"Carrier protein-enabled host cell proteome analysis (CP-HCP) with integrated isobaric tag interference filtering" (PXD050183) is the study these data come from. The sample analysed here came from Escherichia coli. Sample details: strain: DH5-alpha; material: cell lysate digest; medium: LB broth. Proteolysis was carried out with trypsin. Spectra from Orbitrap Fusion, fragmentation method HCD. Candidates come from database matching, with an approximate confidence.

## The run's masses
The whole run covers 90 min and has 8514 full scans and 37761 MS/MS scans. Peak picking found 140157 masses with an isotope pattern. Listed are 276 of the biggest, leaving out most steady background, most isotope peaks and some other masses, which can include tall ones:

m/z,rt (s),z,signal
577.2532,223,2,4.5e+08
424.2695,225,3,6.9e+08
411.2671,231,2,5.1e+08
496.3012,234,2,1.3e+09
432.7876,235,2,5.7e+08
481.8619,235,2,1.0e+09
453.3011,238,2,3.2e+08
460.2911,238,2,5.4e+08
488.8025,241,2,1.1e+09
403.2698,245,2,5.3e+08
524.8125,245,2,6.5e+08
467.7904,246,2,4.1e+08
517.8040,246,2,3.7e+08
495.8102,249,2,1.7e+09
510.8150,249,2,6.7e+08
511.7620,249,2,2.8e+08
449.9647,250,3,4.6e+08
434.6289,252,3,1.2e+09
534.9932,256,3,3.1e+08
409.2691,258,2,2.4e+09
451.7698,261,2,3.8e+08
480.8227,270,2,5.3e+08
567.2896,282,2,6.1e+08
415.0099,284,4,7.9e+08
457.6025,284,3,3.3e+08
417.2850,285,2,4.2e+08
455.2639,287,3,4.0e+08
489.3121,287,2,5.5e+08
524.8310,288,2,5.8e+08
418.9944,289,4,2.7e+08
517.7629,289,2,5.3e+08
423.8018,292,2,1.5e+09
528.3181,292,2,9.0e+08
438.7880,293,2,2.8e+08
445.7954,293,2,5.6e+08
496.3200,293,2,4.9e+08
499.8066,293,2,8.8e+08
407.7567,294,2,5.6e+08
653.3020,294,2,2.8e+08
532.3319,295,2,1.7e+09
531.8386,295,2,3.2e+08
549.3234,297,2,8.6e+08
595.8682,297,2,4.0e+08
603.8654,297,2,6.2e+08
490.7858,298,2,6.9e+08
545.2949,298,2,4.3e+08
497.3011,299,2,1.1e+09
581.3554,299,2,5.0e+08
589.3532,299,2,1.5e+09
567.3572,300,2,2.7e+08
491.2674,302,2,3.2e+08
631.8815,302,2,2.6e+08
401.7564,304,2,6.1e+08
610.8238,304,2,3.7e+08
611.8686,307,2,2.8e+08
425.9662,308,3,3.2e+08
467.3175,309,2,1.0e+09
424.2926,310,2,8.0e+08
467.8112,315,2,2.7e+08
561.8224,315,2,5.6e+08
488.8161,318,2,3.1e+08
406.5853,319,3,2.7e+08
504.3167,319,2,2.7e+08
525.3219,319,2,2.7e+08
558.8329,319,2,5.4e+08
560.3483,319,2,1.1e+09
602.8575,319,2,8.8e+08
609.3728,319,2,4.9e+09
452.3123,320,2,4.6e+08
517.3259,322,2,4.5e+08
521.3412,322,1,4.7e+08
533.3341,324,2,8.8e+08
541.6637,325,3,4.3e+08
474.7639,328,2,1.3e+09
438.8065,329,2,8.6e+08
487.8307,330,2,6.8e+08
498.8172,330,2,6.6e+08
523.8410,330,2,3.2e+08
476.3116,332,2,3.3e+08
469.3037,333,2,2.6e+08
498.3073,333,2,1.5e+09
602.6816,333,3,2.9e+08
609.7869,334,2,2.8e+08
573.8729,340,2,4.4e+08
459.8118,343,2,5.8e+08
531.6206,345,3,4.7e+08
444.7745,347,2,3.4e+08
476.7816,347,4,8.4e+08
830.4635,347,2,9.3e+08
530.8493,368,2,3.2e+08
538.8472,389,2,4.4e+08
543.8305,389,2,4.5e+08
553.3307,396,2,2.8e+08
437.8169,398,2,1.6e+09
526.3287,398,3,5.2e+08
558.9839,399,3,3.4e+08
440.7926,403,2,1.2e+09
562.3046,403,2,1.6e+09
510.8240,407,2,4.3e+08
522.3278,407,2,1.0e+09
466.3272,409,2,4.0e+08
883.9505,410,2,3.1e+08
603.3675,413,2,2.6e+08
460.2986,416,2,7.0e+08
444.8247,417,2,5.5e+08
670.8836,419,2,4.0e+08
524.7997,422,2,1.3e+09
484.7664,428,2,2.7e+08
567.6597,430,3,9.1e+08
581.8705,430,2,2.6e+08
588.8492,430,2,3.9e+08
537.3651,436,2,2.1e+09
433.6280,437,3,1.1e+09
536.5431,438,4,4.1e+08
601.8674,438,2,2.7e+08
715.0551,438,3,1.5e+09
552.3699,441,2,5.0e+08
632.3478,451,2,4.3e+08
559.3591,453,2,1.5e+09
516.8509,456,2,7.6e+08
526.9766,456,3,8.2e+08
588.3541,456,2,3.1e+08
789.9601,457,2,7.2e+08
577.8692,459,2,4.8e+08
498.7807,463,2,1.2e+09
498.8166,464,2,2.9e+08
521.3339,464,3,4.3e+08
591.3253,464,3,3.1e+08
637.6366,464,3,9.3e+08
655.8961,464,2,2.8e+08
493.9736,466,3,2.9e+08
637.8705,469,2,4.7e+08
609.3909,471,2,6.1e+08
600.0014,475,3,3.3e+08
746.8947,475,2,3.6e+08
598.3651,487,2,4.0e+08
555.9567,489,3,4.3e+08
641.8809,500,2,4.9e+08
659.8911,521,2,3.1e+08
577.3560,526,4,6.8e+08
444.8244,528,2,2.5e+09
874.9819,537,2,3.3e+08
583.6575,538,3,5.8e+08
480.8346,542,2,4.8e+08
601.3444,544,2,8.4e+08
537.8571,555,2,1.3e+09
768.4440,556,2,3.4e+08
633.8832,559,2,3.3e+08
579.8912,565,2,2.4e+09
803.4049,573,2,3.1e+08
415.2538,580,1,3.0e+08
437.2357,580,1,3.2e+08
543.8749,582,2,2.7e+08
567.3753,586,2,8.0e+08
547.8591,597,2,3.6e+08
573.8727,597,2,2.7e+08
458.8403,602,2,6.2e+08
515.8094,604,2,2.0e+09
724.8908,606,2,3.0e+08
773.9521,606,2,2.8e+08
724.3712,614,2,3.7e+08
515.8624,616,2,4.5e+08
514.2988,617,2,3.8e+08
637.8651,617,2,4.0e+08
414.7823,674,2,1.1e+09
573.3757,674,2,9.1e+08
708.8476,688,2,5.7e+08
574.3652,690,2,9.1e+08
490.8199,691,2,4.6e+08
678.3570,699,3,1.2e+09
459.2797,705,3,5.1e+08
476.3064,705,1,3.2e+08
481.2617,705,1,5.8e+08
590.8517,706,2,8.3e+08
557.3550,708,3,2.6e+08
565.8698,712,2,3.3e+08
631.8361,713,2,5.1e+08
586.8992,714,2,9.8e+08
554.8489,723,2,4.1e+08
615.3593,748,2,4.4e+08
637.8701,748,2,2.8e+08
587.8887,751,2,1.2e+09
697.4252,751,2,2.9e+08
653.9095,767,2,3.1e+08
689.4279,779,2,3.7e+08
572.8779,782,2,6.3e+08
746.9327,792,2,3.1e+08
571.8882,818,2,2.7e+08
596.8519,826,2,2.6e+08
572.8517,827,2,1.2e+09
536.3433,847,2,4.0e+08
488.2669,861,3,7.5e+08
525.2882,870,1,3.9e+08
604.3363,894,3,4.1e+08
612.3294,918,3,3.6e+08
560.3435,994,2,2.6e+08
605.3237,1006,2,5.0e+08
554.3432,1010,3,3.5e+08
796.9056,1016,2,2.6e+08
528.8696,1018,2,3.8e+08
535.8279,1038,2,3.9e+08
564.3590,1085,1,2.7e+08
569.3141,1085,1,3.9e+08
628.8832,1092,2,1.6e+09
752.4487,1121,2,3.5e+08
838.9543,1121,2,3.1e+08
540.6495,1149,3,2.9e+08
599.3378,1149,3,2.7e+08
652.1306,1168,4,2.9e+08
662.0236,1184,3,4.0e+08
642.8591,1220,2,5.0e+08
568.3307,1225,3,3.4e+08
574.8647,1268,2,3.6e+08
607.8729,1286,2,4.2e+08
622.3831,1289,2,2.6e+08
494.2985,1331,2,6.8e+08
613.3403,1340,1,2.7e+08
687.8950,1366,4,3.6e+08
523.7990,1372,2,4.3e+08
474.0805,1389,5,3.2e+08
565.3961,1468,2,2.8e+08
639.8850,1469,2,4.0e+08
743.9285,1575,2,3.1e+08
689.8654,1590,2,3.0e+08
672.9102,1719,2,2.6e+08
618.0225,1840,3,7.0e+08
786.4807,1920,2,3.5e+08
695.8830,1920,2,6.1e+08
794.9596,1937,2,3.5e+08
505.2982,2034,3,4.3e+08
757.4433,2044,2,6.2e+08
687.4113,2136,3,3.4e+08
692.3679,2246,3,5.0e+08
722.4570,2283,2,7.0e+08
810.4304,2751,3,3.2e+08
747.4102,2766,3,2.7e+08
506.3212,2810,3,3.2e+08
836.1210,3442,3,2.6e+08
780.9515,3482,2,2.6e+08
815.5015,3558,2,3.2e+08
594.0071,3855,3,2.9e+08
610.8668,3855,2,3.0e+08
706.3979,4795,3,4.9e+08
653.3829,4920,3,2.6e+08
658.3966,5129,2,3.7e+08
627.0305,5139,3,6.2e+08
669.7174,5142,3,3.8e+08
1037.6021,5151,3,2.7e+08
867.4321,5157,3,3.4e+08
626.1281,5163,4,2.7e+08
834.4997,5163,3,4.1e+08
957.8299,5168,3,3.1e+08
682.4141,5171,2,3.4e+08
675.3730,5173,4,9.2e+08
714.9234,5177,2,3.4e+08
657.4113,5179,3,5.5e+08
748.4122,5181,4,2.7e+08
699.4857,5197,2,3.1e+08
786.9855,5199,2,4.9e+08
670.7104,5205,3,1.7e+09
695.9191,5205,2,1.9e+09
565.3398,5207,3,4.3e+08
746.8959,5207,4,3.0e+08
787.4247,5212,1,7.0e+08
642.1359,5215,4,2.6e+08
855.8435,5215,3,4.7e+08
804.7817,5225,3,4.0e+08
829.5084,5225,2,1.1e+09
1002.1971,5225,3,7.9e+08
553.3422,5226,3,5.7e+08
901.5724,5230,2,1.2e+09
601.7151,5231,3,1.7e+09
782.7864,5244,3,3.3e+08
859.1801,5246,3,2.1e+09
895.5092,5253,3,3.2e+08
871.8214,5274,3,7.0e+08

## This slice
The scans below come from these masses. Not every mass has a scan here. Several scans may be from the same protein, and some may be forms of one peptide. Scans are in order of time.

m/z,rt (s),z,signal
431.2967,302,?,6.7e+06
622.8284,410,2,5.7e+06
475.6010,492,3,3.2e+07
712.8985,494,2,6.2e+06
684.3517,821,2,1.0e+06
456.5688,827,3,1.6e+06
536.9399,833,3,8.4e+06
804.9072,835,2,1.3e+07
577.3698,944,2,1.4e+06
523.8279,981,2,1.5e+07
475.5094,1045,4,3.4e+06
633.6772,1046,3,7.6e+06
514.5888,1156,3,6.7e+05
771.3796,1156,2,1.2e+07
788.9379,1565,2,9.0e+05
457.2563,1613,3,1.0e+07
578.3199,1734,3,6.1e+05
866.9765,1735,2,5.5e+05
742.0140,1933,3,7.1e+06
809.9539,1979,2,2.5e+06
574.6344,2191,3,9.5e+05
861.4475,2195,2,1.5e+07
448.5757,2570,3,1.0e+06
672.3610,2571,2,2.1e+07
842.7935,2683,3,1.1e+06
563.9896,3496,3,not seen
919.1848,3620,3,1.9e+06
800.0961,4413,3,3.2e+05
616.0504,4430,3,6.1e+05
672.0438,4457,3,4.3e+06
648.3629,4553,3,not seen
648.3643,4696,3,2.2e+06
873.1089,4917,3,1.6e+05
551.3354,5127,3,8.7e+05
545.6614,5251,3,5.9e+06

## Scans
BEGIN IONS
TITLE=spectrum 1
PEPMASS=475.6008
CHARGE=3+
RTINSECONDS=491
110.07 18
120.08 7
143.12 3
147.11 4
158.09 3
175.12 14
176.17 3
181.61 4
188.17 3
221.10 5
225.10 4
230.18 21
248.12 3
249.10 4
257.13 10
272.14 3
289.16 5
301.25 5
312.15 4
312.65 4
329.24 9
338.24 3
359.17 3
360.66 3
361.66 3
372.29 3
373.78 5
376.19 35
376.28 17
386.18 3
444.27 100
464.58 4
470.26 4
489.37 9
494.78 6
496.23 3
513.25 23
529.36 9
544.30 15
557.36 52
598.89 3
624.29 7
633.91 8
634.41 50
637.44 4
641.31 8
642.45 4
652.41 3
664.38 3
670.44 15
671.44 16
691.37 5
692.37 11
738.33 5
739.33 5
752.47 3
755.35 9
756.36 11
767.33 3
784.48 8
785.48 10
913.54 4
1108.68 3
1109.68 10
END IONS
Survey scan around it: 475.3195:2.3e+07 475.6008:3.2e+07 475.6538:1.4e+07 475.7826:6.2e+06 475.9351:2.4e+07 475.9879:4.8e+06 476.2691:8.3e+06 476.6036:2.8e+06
Assignments: [(175.12, "y1 +R"), (289.16, "y2 +N"), (376.19, "y3 +S"), (513.25, "y4 +H"), (257.13, "y4(2+)"), (641.31, "y5 +Q"), (755.35, "y6 +N"), (670.44, "b4"), (784.48, "b5 +N"), (158.09, "y1-NH3"), (272.14, "y2-NH3"), (359.17, "y3-NH3"), (496.23, "y4-NH3"), (248.12, "y4-H2O(2+)"), (624.29, "y5-NH3"), (312.15, "y5-H2O(2+)"), (312.65, "y5-NH3(2+)"), (738.33, "y6-NH3"), (225.10, "internal-HS"), (110.07, "imm. H")]
Peptide matches: {"[+229.1629]-VDLLNQHSNR": "very high, 99%"}
Source protein: Catalase-peroxidase 1 (katG1, Q7A978) (or a close relative)

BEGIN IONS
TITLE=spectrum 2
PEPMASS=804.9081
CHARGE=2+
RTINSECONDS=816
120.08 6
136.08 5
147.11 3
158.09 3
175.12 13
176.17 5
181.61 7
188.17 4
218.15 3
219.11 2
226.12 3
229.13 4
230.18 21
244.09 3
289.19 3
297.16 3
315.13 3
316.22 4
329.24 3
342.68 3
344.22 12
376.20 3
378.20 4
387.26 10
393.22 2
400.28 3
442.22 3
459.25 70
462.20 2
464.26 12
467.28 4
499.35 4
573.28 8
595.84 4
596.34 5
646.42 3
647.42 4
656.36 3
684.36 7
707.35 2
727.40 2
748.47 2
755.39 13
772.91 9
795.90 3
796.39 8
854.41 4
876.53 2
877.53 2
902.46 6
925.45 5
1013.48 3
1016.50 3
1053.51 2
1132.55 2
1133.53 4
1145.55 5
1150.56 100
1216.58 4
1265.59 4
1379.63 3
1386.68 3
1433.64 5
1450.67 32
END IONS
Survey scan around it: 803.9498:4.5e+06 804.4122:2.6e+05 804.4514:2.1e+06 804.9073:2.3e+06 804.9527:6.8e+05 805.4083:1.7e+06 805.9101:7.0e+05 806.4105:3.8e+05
Assignments: [(175.12, "y1 +R"), (393.22, "y3 +FA"), (464.26, "y4 +A"), (707.35, "y6 +NE"), (854.41, "y7 +F"), (925.45, "y8 +A"), (1053.51, "y9 +Q"), (1150.56, "y10 +P"), (1265.59, "y11 +D"), (344.22, "b1 +[+229.1629]-N"), (459.25, "b2 +D"), (684.36, "b4 +PQ"), (755.39, "b5 +A"), (902.46, "b6 +F"), (1016.50, "b7 +N"), (1145.55, "b8 +E"), (1216.58, "b9 +A"), (158.09, "y1-NH3"), (229.13, "y2-NH3"), (376.20, "y3-NH3"), (1132.55, "y10-H2O"), (1133.53, "y10-NH3"), (442.22, "b2-NH3"), (795.90, "precursor-H2O(2+)"), (796.39, "precursor-NH3(2+)"), (219.11, "internal-AF"), (226.12, "internal-PQ"), (244.09, "internal-NE"), (297.16, "internal-PQA"), (315.13, "internal-NEA"), (462.20, "internal-AFNE"), (120.08, "imm. F")]
Peptide matches: {"[+229.1629]-NDPQAFNEAFAR": "very high, 99%"}
Source protein: Catalase-peroxidase 1 (katG1, Q7A978) (or a close relative)

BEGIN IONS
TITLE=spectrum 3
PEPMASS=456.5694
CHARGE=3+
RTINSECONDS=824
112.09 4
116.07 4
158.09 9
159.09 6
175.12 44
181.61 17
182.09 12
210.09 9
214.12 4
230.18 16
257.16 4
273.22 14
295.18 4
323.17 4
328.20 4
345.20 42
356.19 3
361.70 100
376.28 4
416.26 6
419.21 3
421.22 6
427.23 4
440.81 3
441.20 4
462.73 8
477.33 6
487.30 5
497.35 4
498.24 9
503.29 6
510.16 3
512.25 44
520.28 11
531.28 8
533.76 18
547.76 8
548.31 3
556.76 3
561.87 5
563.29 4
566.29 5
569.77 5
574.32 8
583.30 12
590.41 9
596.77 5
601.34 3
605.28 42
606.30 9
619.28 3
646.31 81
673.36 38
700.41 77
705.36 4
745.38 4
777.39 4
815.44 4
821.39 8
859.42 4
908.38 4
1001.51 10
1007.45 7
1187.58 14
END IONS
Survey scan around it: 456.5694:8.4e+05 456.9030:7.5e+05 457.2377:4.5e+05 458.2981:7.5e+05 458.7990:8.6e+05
Assignments: [(175.12, "y1 +R"), (416.26, "y4 +AAV"), (487.30, "y5 +A"), (601.34, "y6 +N"), (700.41, "y7 +V"), (419.21, "y8(2+) +D[+21.9819]"), (512.25, "y9(2+) +W"), (158.09, "y1-NH3"), (257.16, "y2-NH3"), (328.20, "y3-NH3"), (214.12, "internal-AAA"), (356.19, "internal-VNAA"), (112.09, "imm. R-NH3"), (159.09, "imm. W")]
Peptide matches: {"[+229.1629]-DWDVNAAAVR with a sodium ion in place of a proton (+21.982 Da); the site is not settled": "high, 90%"}
Source protein: Catalase-peroxidase 1 (katG1, Q7A978) (or a close relative)

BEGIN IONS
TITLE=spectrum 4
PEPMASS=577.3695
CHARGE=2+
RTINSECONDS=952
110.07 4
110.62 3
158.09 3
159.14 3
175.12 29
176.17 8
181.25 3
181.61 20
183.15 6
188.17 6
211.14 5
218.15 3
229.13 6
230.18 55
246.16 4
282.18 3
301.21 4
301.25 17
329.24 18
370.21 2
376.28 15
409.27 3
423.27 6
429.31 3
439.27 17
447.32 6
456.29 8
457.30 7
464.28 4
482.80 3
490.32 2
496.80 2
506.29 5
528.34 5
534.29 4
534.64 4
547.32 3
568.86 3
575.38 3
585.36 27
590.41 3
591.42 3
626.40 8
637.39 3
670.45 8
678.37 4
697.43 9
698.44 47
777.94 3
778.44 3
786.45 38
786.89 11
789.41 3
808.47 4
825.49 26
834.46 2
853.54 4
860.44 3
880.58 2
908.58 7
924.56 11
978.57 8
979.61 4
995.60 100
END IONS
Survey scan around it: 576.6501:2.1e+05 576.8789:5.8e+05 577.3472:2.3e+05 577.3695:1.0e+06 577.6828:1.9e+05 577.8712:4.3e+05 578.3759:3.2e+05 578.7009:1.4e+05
Assignments: [(175.12, "y1 +R"), (246.16, "y2 +A"), (456.29, "y4 +PL"), (626.40, "y6 +GI"), (697.43, "y7 +A"), (825.49, "y8 +Q"), (329.24, "b1 +[+229.1629]-V"), (457.30, "b2 +Q"), (528.34, "b3 +A"), (585.36, "b4 +G"), (698.44, "b5 +I"), (908.58, "b7 +PL"), (979.61, "b8 +A"), (158.09, "y1-NH3"), (229.13, "y2-NH3"), (439.27, "y4-NH3"), (808.47, "y8-NH3"), (301.25, "a1"), (429.31, "a2"), (880.58, "a7"), (568.86, "precursor-NH3(2+)"), (282.18, "internal-PLA"), (370.21, "internal-QAGI")]
Peptide matches: {"[+229.1629]-VQAGIPLAR": "very high, 99%"}
Source protein: Isoaspartyl dipeptidase (iadA, P39377)

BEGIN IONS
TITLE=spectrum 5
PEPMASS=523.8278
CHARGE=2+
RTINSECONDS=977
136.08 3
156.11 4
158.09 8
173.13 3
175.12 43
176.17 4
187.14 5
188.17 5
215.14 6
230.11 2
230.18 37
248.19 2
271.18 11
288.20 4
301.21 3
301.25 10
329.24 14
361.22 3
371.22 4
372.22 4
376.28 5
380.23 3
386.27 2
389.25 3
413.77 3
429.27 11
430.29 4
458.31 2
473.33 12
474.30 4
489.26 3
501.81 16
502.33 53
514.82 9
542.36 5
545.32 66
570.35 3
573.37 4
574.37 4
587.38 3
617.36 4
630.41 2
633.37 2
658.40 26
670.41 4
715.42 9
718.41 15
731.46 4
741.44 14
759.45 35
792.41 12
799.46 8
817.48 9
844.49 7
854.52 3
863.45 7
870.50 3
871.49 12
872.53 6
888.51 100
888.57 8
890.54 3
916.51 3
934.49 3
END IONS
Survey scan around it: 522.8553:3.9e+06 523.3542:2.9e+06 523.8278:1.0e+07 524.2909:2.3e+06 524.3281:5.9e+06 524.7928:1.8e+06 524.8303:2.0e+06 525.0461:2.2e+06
Assignments: [(175.12, "y1 +R"), (288.20, "y2 +L"), (389.25, "y3 +T"), (502.33, "y4 +L"), (617.36, "y5 +D"), (718.41, "y6 +T"), (329.24, "b1 +[+229.1629]-V"), (430.29, "b2 +T"), (545.32, "b3 +D"), (658.40, "b4 +L"), (759.45, "b5 +T"), (872.53, "b6 +L"), (158.09, "y1-NH3"), (271.18, "y2-NH3"), (372.22, "y3-NH3"), (741.44, "b5-H2O"), (854.52, "b6-H2O"), (630.41, "a4"), (731.46, "a5"), (514.82, "precursor-H2O(2+)"), (187.14, "internal-LT-CO"), (215.14, "internal-LT")]
Peptide matches: {"[+229.1629]-VTDLTLR": "very high, 99%"}
Source protein: Catalase-peroxidase 1 (katG1, Q7A978) (or a close relative)

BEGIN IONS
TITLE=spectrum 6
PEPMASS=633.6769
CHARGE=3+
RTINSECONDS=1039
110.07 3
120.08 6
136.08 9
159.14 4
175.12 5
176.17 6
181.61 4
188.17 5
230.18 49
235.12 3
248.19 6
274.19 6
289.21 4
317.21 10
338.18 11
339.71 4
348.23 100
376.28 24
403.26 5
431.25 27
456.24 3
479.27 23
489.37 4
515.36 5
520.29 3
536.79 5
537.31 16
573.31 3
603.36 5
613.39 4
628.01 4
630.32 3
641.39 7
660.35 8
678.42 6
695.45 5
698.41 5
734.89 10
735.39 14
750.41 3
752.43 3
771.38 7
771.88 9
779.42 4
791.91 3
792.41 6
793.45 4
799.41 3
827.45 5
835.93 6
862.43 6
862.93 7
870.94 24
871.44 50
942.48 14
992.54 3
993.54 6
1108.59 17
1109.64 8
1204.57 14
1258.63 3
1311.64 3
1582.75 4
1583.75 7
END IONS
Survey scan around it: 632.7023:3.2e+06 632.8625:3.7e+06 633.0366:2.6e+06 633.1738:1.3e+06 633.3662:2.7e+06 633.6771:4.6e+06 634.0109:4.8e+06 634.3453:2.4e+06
Assignments: [(376.28, "y1 +K[+229.1629]"), (695.45, "y3 +YR"), (348.23, "y3(2+)"), (479.27, "y5(2+) +FD"), (536.79, "y6(2+) +D"), (1258.63, "y8 +GE"), (734.89, "y10(2+) +PL"), (791.91, "y11(2+) +N"), (317.21, "b1 +[+229.1629]-S"), (431.25, "b2 +N"), (641.39, "b4 +PL"), (698.41, "b5 +G"), (827.45, "b6 +E"), (942.48, "b7 +D"), (1204.57, "b9 +FD"), (515.36, "y2-NH3"), (678.42, "y3-NH3"), (339.71, "y3-NH3(2+)"), (793.45, "y4-NH3"), (289.21, "a1"), (403.26, "a2"), (613.39, "a4"), (628.01, "precursor-NH3(3+)"), (120.08, "imm. F"), (136.08, "imm. Y"), (735.39, "y10(2+) isotope"), (792.41, "y11(2+) isotope")]
Peptide matches: {"[+229.1629]-SNPLGEDFDYRK[+229.1629]": "very high, 99%"}
Source protein: Catalase-peroxidase 1 (katG1, Q7A978) (or a close relative)

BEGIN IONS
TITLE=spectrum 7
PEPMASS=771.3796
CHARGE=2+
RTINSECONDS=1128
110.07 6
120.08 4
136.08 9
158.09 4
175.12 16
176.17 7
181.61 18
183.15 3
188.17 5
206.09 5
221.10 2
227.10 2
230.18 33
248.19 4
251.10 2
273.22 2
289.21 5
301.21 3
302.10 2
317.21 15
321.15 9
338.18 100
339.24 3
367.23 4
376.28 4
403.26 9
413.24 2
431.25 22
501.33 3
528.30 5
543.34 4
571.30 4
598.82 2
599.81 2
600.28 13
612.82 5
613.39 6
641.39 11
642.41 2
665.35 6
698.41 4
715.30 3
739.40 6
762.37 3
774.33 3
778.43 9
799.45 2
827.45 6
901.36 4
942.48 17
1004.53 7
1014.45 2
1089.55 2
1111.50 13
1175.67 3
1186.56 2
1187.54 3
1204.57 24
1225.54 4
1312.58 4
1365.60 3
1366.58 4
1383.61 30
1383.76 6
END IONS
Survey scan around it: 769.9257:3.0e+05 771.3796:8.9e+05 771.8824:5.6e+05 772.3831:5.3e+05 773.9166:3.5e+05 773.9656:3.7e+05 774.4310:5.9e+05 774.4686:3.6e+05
Relative to scan 6, the neutral mass is about 357.26 Da lighter. Recurring here: that scan's b1, b2, b4, b5, b6, b7 and b9. Moved by the same mass: that scan's y3 to 338.18 (y2 here), y8 to 901.36 (y7 here).
Assignments: [(175.12, "y1 +R"), (338.18, "y2 +Y"), (600.28, "y4 +FD"), (715.30, "y5 +D"), (901.36, "y7 +GE"), (1014.45, "y8 +L"), (1111.50, "y9 +P"), (1225.54, "y10 +N"), (317.21, "b1 +[+229.1629]-S"), (431.25, "b2 +N"), (528.30, "b3 +P"), (641.39, "b4 +L"), (698.41, "b5 +G"), (827.45, "b6 +E"), (942.48, "b7 +D"), (1089.55, "b8 +F"), (1204.57, "b9 +D"), (158.09, "y1-NH3"), (321.15, "y2-NH3"), (413.24, "b2-H2O"), (1186.56, "b9-H2O"), (1187.54, "b9-NH3"), (289.21, "a1"), (403.26, "a2"), (613.39, "a4"), (799.45, "a6"), (762.37, "precursor-H2O(2+)"), (302.10, "internal-GED"), (120.08, "imm. F"), (136.08, "imm. Y")]
Peptide matches: {"[+229.1629]-SNPLGEDFDYR": "very high, 99%"}
Source protein: Catalase-peroxidase 1 (katG1, Q7A978) (or a close relative)

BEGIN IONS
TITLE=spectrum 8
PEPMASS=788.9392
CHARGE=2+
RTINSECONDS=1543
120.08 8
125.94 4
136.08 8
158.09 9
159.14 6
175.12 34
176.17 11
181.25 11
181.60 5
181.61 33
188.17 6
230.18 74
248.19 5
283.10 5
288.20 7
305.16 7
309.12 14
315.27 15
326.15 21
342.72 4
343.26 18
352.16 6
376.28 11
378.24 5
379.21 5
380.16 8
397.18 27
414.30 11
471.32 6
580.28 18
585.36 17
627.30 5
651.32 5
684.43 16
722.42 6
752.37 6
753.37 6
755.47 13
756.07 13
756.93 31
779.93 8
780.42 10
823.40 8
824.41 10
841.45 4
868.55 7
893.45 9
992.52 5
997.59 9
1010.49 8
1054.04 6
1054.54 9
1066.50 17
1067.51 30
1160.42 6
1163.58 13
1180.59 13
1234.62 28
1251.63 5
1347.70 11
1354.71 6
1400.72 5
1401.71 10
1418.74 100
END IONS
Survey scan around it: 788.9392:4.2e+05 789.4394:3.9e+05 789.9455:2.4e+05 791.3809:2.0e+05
Assignments: [(175.12, "y1 +R"), (379.21, "y3 +GF"), (580.28, "y5 +NS"), (893.45, "y8 +ALE"), (992.52, "y9 +V"), (1163.58, "y11 +GN"), (1234.62, "y12 +A"), (343.26, "b1 +[+229.1629]-L"), (414.30, "b2 +A"), (471.32, "b3 +G"), (585.36, "b4 +N"), (684.43, "b5 +V"), (755.47, "b6 +A"), (868.55, "b7 +L"), (997.59, "b8 +E"), (158.09, "y1-NH3"), (305.16, "y2-NH3"), (315.27, "a1"), (779.93, "precursor-H2O(2+)"), (780.42, "precursor-NH3(2+)"), (120.08, "imm. F")]
Peptide matches: {"[+229.1629]-LAGNVALENSGFR": "very high, 99%"}
Source protein: Catalase-peroxidase 1 (katG1, Q7A978) (or a close relative)

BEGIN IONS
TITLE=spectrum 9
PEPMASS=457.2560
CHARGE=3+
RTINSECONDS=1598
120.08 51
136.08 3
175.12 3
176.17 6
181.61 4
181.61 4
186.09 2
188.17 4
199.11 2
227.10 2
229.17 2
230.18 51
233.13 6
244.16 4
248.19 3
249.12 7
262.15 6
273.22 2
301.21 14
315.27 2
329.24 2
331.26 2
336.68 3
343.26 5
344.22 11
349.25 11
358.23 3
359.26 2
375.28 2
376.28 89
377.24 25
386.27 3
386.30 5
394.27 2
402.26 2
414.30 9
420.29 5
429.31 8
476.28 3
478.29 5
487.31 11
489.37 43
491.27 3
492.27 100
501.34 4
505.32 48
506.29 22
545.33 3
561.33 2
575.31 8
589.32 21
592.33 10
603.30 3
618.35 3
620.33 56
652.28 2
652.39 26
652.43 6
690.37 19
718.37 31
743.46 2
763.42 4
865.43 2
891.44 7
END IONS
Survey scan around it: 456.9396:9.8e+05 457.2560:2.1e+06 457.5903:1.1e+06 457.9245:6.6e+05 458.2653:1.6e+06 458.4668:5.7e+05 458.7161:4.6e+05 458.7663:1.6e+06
Assignments: [(376.28, "y1 +K[+229.1629]"), (505.32, "y2 +E"), (652.39, "y3 +F"), (377.24, "b1 +[+229.1629]-F"), (492.27, "b2 +D"), (589.32, "b3 +P"), (718.37, "b4 +E"), (865.43, "b5 +F"), (359.26, "y1-NH3"), (487.31, "y2-H2O"), (244.16, "y2-H2O(2+)"), (763.42, "y4-H2O"), (349.25, "a1"), (561.33, "a3"), (690.37, "a4"), (120.08, "imm. F")]
Peptide matches: {"[+229.1629]-FDPEFEK[+229.1629]": "very high, 99%"}
Source protein: Catalase-peroxidase 1 (katG1, Q7A978) (or a close relative)

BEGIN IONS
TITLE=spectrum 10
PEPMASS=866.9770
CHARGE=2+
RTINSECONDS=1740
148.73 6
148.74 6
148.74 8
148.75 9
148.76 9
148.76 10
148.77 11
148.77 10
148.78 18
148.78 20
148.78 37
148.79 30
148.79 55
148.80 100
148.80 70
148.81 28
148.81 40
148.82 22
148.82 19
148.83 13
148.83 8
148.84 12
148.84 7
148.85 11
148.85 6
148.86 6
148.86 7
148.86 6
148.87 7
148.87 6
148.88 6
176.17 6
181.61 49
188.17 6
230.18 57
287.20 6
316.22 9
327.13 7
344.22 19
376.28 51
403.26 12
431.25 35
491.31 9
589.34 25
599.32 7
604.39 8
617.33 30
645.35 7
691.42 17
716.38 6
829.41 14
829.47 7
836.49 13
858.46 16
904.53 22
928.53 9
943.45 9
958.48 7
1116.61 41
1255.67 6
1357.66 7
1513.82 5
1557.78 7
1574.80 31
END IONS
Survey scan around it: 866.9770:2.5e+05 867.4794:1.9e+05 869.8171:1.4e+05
Assignments: [(376.28, "y1 +K[+229.1629]"), (491.31, "y2 +D"), (604.39, "y3 +L"), (691.42, "y4 +S"), (904.53, "y6 +NV"), (1116.61, "y8 +PD"), (344.22, "b1 +[+229.1629]-N"), (431.25, "b2 +S"), (617.33, "b3 +W"), (829.41, "b5 +PD"), (943.45, "b6 +N"), (1357.66, "b10"), (599.32, "b3-H2O"), (316.22, "a1"), (403.26, "a2"), (589.34, "a3"), (858.46, "precursor-NH3(2+)"), (327.13, "internal-PDN")]
Peptide matches: {"[+229.1629]-NSWPDNVSLDK[+229.1629]": "very high, 99%"}
Source protein: Catalase-peroxidase 1 (katG1, Q7A978) (or a close relative)

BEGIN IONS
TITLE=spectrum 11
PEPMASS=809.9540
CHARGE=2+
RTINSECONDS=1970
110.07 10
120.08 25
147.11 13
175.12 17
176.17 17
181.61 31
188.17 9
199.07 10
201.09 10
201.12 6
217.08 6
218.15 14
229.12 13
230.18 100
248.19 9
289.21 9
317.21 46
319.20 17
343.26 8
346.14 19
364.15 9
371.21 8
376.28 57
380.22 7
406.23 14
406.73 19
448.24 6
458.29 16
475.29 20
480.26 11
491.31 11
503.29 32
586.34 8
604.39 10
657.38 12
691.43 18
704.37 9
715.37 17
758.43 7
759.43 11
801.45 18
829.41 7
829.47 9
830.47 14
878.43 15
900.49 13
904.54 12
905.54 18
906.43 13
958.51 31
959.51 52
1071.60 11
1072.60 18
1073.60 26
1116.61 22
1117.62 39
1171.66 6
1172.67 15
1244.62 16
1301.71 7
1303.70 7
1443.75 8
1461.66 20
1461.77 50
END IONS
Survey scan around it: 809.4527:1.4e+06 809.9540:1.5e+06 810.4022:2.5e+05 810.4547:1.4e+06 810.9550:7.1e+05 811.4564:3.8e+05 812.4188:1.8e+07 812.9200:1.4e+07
Compared with scan 10, this peptide measures about 114.05 Da lighter. Recurring here: scan 10's y1, y2, y3, y4, y6 and y8. Shifted by that mass: that scan's b2 to 317.21 (b1 here), b3 to 503.29 (b2 here), b5 to 715.37 (b4 here), b6 to 829.41 (b5 here).
Assignments: [(376.28, "y1 +K[+229.1629]"), (491.31, "y2 +D"), (604.39, "y3 +L"), (691.43, "y4 +S"), (904.54, "y6 +NV"), (1116.61, "y8 +PD"), (317.21, "b1 +[+229.1629]-S"), (503.29, "b2 +W"), (715.37, "b4 +PD"), (829.41, "b5 +N"), (289.21, "a1"), (475.29, "a2"), (801.45, "precursor-NH3(2+)")]
Peptide matches: {"[+229.1629]-SWPDNVSLDK[+229.1629]": "very high, 99%"}
Source protein: Catalase-peroxidase 1 (katG1, Q7A978) (or a close relative)

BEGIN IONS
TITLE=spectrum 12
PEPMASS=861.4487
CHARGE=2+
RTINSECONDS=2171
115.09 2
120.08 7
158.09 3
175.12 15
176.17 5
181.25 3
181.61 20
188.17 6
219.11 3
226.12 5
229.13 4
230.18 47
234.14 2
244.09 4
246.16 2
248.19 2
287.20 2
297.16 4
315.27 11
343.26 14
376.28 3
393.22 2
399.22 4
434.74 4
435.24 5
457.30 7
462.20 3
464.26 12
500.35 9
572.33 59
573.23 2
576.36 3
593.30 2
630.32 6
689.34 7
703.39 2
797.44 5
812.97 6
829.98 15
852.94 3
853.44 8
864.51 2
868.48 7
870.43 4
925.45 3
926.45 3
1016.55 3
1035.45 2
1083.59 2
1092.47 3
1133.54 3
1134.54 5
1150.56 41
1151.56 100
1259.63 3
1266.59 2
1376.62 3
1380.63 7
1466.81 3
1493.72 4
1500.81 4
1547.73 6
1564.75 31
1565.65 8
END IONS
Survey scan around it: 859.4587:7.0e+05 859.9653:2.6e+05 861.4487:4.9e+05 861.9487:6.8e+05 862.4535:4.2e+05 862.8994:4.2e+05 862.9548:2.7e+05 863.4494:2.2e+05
Compared with scan 2, this peptide measures about 113.08 Da heavier. Recurring here: scan 2's y1, y3, y4, y8 and y10. Moved by the same mass: that scan's b1 to 457.30 (b2 here), b2 to 572.33 (b3 here), b4 to 797.44 (b5 here), b5 to 868.48 (b6 here).
Assignments: [(175.12, "y1 +R"), (246.16, "y2 +A"), (393.22, "y3 +F"), (464.26, "y4 +A"), (593.30, "y5 +E"), (925.45, "y8 +AFN"), (1150.56, "y10 +PQ"), (343.26, "b1 +[+229.1629]-L"), (457.30, "b2 +N"), (572.33, "b3 +D"), (797.44, "b5 +PQ"), (868.48, "b6 +A"), (158.09, "y1-NH3"), (229.13, "y2-NH3"), (689.34, "y6-H2O"), (1133.54, "y10-NH3"), (315.27, "a1"), (852.94, "precursor-NH3(2+)"), (297.16, "internal-PQA"), (462.20, "internal-AFNE"), (120.08, "imm. F")]
Peptide matches: {"[+229.1629]-LNDPQAFNEAFAR": "very high, 99%"}
Source protein: Catalase-peroxidase 1 (katG1, Q7A978) (or a close relative)

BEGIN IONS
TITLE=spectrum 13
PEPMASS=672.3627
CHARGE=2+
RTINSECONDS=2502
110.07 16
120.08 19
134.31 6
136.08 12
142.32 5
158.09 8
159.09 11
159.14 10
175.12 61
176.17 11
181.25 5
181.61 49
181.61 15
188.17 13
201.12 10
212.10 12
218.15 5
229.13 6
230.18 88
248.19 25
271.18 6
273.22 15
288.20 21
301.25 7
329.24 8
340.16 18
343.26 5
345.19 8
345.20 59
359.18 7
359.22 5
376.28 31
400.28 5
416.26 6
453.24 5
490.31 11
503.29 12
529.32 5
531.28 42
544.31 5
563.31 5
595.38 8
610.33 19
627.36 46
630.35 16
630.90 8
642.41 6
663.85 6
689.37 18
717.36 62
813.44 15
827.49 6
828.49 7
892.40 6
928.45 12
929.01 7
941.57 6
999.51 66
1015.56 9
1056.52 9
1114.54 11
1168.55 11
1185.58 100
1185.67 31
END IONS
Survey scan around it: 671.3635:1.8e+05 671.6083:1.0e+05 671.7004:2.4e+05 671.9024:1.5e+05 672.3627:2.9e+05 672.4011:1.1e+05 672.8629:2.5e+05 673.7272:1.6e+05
Assignments: [(175.12, "y1 +R"), (288.20, "y2 +L"), (416.26, "y3 +Q"), (627.36, "y5 +PN"), (813.44, "y6 +W"), (999.51, "y7 +W"), (531.28, "b2 +[+229.1629]-DW"), (717.36, "b3 +W"), (928.45, "b5 +PN"), (1056.52, "b6 +Q"), (158.09, "y1-NH3"), (271.18, "y2-NH3"), (610.33, "y5-NH3"), (503.29, "a2"), (689.37, "a3"), (663.85, "precursor-NH3(2+)"), (212.10, "internal-PN"), (340.16, "internal-PNQ"), (453.24, "internal-PNQL"), (159.09, "imm. W")]
Peptide matches: {"[+229.1629]-DWWPNQLR": "very high, 99%"}
Source protein: Catalase-peroxidase 1 (katG1, Q7A978) (or a close relative)

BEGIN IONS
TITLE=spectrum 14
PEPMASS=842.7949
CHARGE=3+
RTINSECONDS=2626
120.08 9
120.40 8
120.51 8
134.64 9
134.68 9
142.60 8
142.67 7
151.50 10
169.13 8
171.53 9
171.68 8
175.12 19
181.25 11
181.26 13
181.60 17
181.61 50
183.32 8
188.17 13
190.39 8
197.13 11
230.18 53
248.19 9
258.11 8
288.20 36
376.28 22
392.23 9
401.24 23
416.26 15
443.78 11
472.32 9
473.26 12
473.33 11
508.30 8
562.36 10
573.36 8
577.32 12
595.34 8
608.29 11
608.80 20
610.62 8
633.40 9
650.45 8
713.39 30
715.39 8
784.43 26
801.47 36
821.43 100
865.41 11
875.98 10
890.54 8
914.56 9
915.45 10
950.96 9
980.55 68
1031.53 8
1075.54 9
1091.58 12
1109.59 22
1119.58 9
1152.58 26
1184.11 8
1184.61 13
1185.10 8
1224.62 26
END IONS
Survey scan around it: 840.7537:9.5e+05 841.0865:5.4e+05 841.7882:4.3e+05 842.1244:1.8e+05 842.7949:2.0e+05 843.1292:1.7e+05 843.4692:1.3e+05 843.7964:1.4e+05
Assignments: [(175.12, "y1 +R"), (416.26, "y4 +GIA"), (713.39, "y7 +PAE"), (784.43, "y8 +A"), (980.55, "y10 +PV"), (1109.59, "y11 +E"), (1224.62, "y12 +D"), (472.32, "b3 +K[+229.1629]GG"), (573.36, "b4 +T"), (801.47, "b6 +ID"), (401.24, "b6(2+)"), (914.56, "b7 +I"), (508.30, "b8(2+) +T"), (595.34, "b10(2+) +SS"), (1091.58, "y11-H2O"), (392.23, "b6-H2O(2+)"), (1075.54, "b20-H2O(2+)"), (258.11, "internal-AEG")]
Peptide matches: {"K[+229.1629]GGTIDITSSIDEPVAPAEGIAR": "moderate, 70%", "[+229.1629]-KGGTIDITSSIDEPVAPAEGIAR": "very low, 30%"}
Same sequence; the site is what is uncertain.
Source protein: Isoaspartyl dipeptidase (iadA, P39377)

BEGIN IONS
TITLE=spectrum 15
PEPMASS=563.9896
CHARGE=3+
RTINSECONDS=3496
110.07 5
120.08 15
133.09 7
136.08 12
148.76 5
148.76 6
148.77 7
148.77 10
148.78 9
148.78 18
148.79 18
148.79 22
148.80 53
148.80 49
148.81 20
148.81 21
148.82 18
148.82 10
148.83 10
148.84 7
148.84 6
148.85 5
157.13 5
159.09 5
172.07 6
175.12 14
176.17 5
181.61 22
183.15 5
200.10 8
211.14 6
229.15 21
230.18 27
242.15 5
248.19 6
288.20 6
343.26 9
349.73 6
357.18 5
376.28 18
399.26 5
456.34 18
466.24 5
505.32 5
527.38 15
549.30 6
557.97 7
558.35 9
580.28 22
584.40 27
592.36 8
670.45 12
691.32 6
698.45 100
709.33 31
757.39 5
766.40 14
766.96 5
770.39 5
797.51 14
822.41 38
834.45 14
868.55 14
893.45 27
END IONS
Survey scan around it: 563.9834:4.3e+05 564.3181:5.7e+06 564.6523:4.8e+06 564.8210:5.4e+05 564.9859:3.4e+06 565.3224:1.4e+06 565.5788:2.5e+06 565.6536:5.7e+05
Compared with scan 8, the neutral mass is about 113.08 Da heavier. The peaks in common include that scan's b1, y1, y5 and y8. Moved by the same mass: scan 8's b2 to 527.38 (b3 here), b3 to 584.40 (b4 here), b4 to 698.45 (b5 here), b5 to 797.51 (b6 here), b6 to 868.55 (b7 here).
Assignments: [(175.12, "y1 +R"), (466.24, "y4 +SGF"), (580.28, "y5 +N"), (709.33, "y6 +E"), (822.41, "y7 +L"), (893.45, "y8 +A"), (343.26, "b1 +[+229.1629]-I"), (456.34, "b2 +L"), (527.38, "b3 +A"), (584.40, "b4 +G"), (698.45, "b5 +N"), (797.51, "b6 +V"), (868.55, "b7 +A"), (691.32, "y6-H2O"), (670.45, "a5"), (242.15, "internal-LAG"), (357.18, "internal-LEN"), (120.08, "imm. F")]
Peptide matches: {"[+229.1629]-ILAGNVALENSGFR": "very high, 99%"}
Source protein: Catalase-peroxidase 1 (katG1, Q7A978) (or a close relative)

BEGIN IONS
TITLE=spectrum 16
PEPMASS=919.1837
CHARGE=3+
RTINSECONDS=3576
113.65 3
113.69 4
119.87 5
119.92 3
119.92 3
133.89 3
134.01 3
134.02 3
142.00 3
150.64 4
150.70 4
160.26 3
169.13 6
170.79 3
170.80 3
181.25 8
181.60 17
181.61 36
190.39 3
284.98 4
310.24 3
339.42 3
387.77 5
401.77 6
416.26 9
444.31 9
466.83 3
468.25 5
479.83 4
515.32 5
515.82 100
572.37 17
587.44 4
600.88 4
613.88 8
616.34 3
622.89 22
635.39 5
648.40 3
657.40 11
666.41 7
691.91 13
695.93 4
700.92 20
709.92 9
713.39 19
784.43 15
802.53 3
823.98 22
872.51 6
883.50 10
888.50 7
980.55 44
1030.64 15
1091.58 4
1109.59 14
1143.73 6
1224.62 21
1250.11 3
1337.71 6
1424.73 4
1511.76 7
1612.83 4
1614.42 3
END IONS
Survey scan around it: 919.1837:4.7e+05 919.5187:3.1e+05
Assignments: [(416.26, "y4"), (616.34, "y6 +AE"), (713.39, "y7 +P"), (784.43, "y8 +A"), (883.50, "y9 +V"), (980.55, "y10 +P"), (1109.59, "y11 +E"), (1224.62, "y12 +D"), (1337.71, "y13 +I"), (1424.73, "y14 +S"), (1511.76, "y15 +S"), (1612.83, "y16 +T"), (587.44, "b1 +[+229.1629]-K[+229.1629]"), (802.53, "b4 +GGT"), (401.77, "b4(2+)"), (1030.64, "b6 +ID"), (515.82, "b6(2+)"), (1143.73, "b7 +I"), (572.37, "b7(2+)"), (622.89, "b8(2+) +T"), (666.41, "b9(2+) +S"), (709.92, "b10(2+) +S"), (823.98, "b12(2+) +ID"), (888.50, "b13(2+) +E"), (1091.58, "y11-H2O"), (613.88, "b8-H2O(2+)"), (657.40, "b9-H2O(2+)"), (700.92, "b10-H2O(2+)"), (468.25, "internal-PAEGI")]
Peptide matches: {"[+229.1629]-K[+229.1629]GGTIDITSSIDEPVAPAEGIAR": "very high, 99%"}
Source protein: Isoaspartyl dipeptidase (iadA, P39377)

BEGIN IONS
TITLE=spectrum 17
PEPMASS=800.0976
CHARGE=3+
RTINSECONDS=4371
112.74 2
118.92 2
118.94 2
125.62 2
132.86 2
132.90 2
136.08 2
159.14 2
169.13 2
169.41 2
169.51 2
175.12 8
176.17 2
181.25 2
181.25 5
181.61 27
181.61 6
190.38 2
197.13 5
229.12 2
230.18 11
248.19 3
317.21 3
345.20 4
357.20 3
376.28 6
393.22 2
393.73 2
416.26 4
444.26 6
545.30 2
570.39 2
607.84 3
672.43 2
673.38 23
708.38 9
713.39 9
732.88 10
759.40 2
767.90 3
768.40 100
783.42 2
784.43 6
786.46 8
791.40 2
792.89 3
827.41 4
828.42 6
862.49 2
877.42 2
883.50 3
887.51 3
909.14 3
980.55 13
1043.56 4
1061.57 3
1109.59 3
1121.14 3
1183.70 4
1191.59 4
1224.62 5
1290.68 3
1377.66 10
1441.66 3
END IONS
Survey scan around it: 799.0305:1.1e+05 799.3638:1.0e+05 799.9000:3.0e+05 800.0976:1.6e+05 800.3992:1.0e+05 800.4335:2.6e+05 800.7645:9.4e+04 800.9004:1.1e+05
Against scan 16, the neutral mass is about 357.26 Da lighter. Shared peaks include that scan's y4, y7, y8, y9, y10, y11 and y12. Shifted by that mass: scan 16's b6 to 673.38 (b5 here), b7 to 786.46 (b6 here).
Assignments: [(175.12, "y1 +R"), (416.26, "y4 +GIA"), (545.30, "y5 +E"), (713.39, "y7 +PA"), (357.20, "y7(2+)"), (784.43, "y8 +A"), (883.50, "y9 +V"), (980.55, "y10 +P"), (1109.59, "y11 +E"), (1224.62, "y12 +D"), (673.38, "b5"), (786.46, "b6 +I"), (887.51, "b7 +T"), (1061.57, "b9 +SS"), (1043.56, "b9-H2O")]
Peptide matches: {"[+229.1629]-GGTIDITSSIDEPVAPAEGIAR": "very high, 99%"}
Source protein: Isoaspartyl dipeptidase (iadA, P39377)

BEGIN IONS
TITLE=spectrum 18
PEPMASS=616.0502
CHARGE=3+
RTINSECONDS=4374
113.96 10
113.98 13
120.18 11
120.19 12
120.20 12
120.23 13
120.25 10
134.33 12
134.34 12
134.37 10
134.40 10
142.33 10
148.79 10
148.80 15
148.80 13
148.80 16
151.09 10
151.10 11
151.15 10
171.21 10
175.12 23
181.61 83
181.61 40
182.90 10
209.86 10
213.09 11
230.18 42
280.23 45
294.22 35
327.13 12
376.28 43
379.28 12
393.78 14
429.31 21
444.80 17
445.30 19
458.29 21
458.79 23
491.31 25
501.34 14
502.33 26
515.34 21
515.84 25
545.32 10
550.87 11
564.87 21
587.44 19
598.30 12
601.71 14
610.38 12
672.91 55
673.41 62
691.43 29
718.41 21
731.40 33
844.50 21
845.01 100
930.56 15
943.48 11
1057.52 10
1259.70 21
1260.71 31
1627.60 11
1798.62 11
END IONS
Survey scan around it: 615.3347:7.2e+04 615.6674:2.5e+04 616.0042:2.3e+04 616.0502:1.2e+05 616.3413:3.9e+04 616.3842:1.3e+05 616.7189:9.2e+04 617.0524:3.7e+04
Relative to scan 5, the neutral mass is about 799.49 Da heavier. Recurring here: scan 5's y1, y4 and y6.
Assignments: [(175.12, "y1 +R"), (502.33, "y4 +LTL"), (718.41, "y6 +TD"), (930.56, "y8 +LV"), (1259.70, "y11 +PTM"), (458.79, "b4(2+)"), (515.34, "b5(2+) +L"), (564.87, "b6(2+) +V"), (672.91, "b8(2+) +TD"), (610.38, "precursor-NH3(3+)"), (515.84, "b5(2+) isotope"), (673.41, "b8(2+) isotope"), (1260.71, "y11 isotope")]
Peptide matches: {"[+229.1629]-K[+229.1629]PTMLVTDLTLR": "very high, 99%"}
Source protein: Catalase-peroxidase 1 (katG1, Q7A978) (or a close relative)

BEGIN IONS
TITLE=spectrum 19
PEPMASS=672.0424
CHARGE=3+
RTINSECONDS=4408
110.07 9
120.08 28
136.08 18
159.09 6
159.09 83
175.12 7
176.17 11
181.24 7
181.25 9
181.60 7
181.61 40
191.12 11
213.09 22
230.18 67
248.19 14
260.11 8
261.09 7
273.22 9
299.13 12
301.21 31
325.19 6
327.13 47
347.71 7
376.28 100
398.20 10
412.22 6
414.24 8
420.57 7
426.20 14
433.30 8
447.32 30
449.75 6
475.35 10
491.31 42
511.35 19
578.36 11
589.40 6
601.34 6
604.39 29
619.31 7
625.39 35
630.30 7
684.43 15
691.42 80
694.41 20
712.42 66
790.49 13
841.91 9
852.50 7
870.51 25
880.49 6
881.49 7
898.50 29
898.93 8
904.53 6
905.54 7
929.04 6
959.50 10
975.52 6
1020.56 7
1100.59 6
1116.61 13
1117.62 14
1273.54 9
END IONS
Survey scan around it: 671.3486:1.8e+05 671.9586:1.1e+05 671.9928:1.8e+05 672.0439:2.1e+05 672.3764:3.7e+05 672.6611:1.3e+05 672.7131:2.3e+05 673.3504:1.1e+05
Compared with scan 10, this peptide measures about 281.17 Da heavier. Recurring here: that scan's y1, y2, y3, y4, y6 and y8. Shifted by that mass: that scan's b1 to 625.39 (b4 here), b2 to 712.42 (b5 here), b3 to 898.50 (b6 here).
Assignments: [(376.28, "y1 +K[+229.1629]"), (491.31, "y2 +D"), (604.39, "y3 +L"), (691.42, "y4 +S"), (790.49, "y5 +V"), (904.53, "y6 +N"), (1116.61, "y8 +PD"), (301.21, "b1 +[+229.1629]-A"), (511.35, "b3 +PL"), (625.39, "b4 +N"), (712.42, "b5 +S"), (898.50, "b6 +W"), (694.41, "b5-H2O"), (880.49, "b6-H2O"), (881.49, "b6-NH3"), (273.22, "a1"), (684.43, "a5"), (870.51, "a6"), (213.09, "internal-PD"), (414.24, "internal-NVSL"), (159.09, "imm. W"), (905.54, "y6 isotope"), (1117.62, "y8 isotope")]
Peptide matches: {"[+229.1629]-APLNSWPDNVSLDK[+229.1629]": "very high, 99%"}
Source protein: Catalase-peroxidase 1 (katG1, Q7A978) (or a close relative)

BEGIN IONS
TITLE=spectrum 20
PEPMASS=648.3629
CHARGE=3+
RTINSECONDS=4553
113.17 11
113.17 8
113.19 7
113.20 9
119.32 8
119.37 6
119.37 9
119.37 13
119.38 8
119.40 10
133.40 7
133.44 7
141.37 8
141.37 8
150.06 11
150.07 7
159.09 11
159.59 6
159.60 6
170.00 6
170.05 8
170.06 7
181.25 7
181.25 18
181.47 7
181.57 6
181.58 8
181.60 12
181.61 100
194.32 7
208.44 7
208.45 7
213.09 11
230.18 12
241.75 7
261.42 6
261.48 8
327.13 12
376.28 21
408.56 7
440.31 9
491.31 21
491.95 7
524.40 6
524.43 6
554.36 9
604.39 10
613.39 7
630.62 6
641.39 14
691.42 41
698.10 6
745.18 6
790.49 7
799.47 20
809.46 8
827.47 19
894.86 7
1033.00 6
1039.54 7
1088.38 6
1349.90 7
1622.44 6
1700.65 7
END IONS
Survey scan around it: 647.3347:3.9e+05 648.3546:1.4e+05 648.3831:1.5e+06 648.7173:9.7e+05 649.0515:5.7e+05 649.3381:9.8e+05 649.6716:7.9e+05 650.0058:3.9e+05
Compared with scan 19, this peptide measures about 71.04 Da lighter. The peaks in common include that scan's y1, y2, y3, y4 and y5. Moved by the same mass: that scan's b3 to 440.31 (b2 here), b4 to 554.36 (b3 here), b5 to 641.39 (b4 here), b6 to 827.47 (b5 here).
Assignments: [(376.28, "y1 +K[+229.1629]"), (491.31, "y2 +D"), (604.39, "y3 +L"), (691.42, "y4 +S"), (790.49, "y5 +V"), (440.31, "b2 +[+229.1629]-PL"), (554.36, "b3 +N"), (641.39, "b4 +S"), (827.47, "b5 +W"), (1039.54, "b7 +PD"), (809.46, "b5-H2O"), (799.47, "a5"), (159.09, "imm. W")]
Peptide matches: {"[+229.1629]-PLNSWPDNVSLDK[+229.1629]": "very high, 99%"}
Source protein: Catalase-peroxidase 1 (katG1, Q7A978) (or a close relative)

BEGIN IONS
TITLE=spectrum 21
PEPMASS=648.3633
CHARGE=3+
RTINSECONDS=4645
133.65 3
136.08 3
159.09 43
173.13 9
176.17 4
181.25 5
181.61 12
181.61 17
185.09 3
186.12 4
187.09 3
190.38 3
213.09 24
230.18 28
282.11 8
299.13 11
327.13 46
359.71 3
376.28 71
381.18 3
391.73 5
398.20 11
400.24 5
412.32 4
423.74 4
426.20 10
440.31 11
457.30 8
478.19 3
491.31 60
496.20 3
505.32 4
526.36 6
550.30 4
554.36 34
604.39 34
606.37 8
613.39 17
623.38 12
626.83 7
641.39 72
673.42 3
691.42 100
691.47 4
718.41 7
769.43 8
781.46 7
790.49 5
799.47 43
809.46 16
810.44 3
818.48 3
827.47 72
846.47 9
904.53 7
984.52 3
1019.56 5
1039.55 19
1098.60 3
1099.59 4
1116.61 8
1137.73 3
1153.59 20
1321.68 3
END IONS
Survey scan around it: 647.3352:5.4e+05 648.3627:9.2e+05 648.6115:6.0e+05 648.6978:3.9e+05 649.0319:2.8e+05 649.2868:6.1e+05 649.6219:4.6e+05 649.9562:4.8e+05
The same precursor as scan 20, but 2 min later. Shared peaks include scan 20's b4, b5, b7, y1, y2, y3, y4 and y5.
Assignments: [(376.28, "y1 +K[+229.1629]"), (491.31, "y2 +D"), (604.39, "y3 +L"), (691.42, "y4 +S"), (790.49, "y5 +V"), (904.53, "y6 +N"), (1019.56, "y7 +D"), (1116.61, "y8 +P"), (440.31, "b2 +[+229.1629]-PL"), (554.36, "b3 +N"), (641.39, "b4 +S"), (827.47, "b5 +W"), (1039.55, "b7 +PD"), (1153.59, "b8 +N"), (673.42, "y4-H2O"), (1098.60, "y8-H2O"), (1099.59, "y8-NH3"), (550.30, "y8-NH3(2+)"), (623.38, "b4-H2O"), (809.46, "b5-H2O"), (810.44, "b5-NH3"), (1321.68, "b10-H2O"), (412.32, "a2"), (526.36, "a3"), (613.39, "a4"), (799.47, "a5"), (185.09, "internal-PD-CO"), (213.09, "internal-PD"), (327.13, "internal-PDN"), (426.20, "internal-PDNV"), (159.09, "imm. W")]
Peptide matches: {"[+229.1629]-PLNSWPDNVSLDK[+229.1629]": "very high, 99%"}
Source protein: Catalase-peroxidase 1 (katG1, Q7A978) (or a close relative)

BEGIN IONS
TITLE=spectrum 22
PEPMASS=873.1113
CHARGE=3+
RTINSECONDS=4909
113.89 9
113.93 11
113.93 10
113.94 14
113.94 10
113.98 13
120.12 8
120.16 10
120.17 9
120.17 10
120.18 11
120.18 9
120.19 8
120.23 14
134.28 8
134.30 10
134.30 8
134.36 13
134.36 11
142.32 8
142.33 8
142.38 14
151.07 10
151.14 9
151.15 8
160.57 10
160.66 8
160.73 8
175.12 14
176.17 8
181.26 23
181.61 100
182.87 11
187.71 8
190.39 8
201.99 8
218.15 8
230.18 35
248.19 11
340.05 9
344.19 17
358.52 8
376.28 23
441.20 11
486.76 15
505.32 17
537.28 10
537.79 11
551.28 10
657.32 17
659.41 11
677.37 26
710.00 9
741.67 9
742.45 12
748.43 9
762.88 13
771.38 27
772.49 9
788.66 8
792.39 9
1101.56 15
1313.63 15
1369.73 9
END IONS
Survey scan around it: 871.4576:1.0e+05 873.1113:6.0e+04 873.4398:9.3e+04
Assignments: [(376.28, "y1 +K[+229.1629]"), (505.32, "y2 +E"), (677.37, "y4 +GD"), (344.19, "b4(2+)"), (486.76, "b6(2+) +VW"), (1101.56, "b7 +E"), (551.28, "b7(2+)"), (1313.63, "b9 +PD"), (657.32, "b9(2+)"), (771.38, "b11(2+) +LD"), (762.88, "b11-NH3(2+)")]
Peptide matches: {"[+229.1629]-GREDVWEPDLDVNWGDEK[+229.1629]": "high, 90%"}
Source protein: Catalase-peroxidase 1 (katG1, Q7A978) (or a close relative)

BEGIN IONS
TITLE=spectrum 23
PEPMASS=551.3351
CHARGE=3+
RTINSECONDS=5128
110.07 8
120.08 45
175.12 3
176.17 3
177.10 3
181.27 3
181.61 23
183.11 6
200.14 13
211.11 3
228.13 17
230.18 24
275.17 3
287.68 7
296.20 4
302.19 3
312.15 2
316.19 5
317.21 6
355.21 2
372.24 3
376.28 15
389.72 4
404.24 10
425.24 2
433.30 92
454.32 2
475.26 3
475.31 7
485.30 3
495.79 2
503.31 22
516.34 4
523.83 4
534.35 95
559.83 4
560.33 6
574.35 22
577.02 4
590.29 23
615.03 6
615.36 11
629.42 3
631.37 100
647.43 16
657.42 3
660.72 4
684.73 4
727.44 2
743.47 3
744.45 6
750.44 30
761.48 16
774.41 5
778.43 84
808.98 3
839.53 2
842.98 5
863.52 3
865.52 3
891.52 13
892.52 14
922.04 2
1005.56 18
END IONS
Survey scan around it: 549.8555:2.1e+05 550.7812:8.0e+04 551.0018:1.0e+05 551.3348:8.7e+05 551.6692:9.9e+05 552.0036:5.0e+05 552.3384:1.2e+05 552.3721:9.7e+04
Assignments: [(376.28, "y1 +K[+229.1629]"), (433.30, "y2 +G"), (534.35, "y3 +T"), (647.43, "y4 +L"), (761.48, "y5 +N"), (317.21, "b1 +[+229.1629]-S"), (404.24, "b2 +S"), (503.31, "b3 +V"), (574.35, "b4 +A"), (631.37, "b5 +G"), (778.43, "b6 +F"), (891.52, "b7 +L"), (1005.56, "b8 +N"), (516.34, "y3-H2O"), (629.42, "y4-H2O"), (743.47, "y5-H2O"), (744.45, "y5-NH3"), (372.24, "y5-H2O(2+)"), (485.30, "b3-H2O"), (475.31, "a3"), (750.44, "a6"), (863.52, "a7"), (120.08, "imm. F"), (892.52, "b7 isotope")]
Peptide matches: {"[+229.1629]-SSVAGFLNLTGK[+229.1629]": "very high, 99%"}
Source protein: Isoaspartyl dipeptidase (iadA, P39377)

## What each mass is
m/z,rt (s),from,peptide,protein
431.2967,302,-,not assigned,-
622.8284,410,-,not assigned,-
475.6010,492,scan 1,[+229.1629]-VDLLNQHSNR,katG1 (or a close relative)
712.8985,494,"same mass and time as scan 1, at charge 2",[+229.1629]-VDLLNQHSNR,katG1 (or a close relative)
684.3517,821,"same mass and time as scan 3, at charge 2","[+229.1629]-DWDVNAAAVR, carrying a sodium ion in place of a proton (+21.982 Da) at an undetermined site",katG1 (or a close relative)
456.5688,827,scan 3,[+229.1629]-DWDVNAAAVR + a sodium ion in place of a proton (+21.982 Da) (site open),katG1 (or a close relative)
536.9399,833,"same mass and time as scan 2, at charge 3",[+229.1629]-NDPQAFNEAFAR,katG1 (or a close relative)
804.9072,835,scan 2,[+229.1629]-NDPQAFNEAFAR,katG1 (or a close relative)
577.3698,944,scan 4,[+229.1629]-VQAGIPLAR,iadA
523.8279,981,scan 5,[+229.1629]-VTDLTLR,katG1 (or a close relative)
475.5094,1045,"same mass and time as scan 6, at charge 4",[+229.1629]-SNPLGEDFDYRK[+229.1629],katG1 (or a close relative)
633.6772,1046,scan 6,[+229.1629]-SNPLGEDFDYRK[+229.1629],katG1 (or a close relative)
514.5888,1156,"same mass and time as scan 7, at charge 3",[+229.1629]-SNPLGEDFDYR,katG1 (or a close relative)
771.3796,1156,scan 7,[+229.1629]-SNPLGEDFDYR,katG1 (or a close relative)
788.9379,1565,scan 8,[+229.1629]-LAGNVALENSGFR,katG1 (or a close relative)
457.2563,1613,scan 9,[+229.1629]-FDPEFEK[+229.1629],katG1 (or a close relative)
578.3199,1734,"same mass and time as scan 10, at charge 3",[+229.1629]-NSWPDNVSLDK[+229.1629],katG1 (or a close relative)
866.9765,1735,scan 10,[+229.1629]-NSWPDNVSLDK[+229.1629],katG1 (or a close relative)
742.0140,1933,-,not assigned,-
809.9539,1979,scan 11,[+229.1629]-SWPDNVSLDK[+229.1629],katG1 (or a close relative)
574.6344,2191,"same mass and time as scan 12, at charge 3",[+229.1629]-LNDPQAFNEAFAR,katG1 (or a close relative)
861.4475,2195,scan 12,[+229.1629]-LNDPQAFNEAFAR,katG1 (or a close relative)
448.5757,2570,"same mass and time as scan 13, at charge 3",[+229.1629]-DWWPNQLR,katG1 (or a close relative)
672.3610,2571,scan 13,[+229.1629]-DWWPNQLR,katG1 (or a close relative)
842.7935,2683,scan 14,K[+229.1629]GGTIDITSSIDEPVAPAEGIAR (site uncertain),iadA
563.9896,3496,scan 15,[+229.1629]-ILAGNVALENSGFR,katG1 (or a close relative)
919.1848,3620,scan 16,[+229.1629]-K[+229.1629]GGTIDITSSIDEPVAPAEGIAR,iadA
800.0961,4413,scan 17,[+229.1629]-GGTIDITSSIDEPVAPAEGIAR,iadA
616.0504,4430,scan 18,[+229.1629]-K[+229.1629]PTMLVTDLTLR,katG1 (or a close relative)
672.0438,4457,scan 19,[+229.1629]-APLNSWPDNVSLDK[+229.1629],katG1 (or a close relative)
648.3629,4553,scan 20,[+229.1629]-PLNSWPDNVSLDK[+229.1629],katG1 (or a close relative)
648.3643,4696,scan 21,[+229.1629]-PLNSWPDNVSLDK[+229.1629],katG1 (or a close relative)
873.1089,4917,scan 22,[+229.1629]-GREDVWEPDLDVNWGDEK[+229.1629],katG1 (or a close relative)
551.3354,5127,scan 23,[+229.1629]-SSVAGFLNLTGK[+229.1629],iadA
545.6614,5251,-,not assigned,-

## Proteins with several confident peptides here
- Scans 1, 2, 3, 5, 6, 7, 8, 9, 10, 11, 12, 13, 15, 18, 19, 20, 21 and 22: 17 peptides of Catalase-peroxidase 1 (katG1, Q7A978). These scans cover residues 35-64, 128-141, 164-177, 184-201, 370-388, 394-406 and 499-508 of its 726 residues. Each could also come from a close relative.
- Scans 4, 14, 16, 17 and 23: 4 peptides of Isoaspartyl dipeptidase (iadA, P39377). These scans cover residues 247-269, 271-279 and 334-345 of its 390 residues.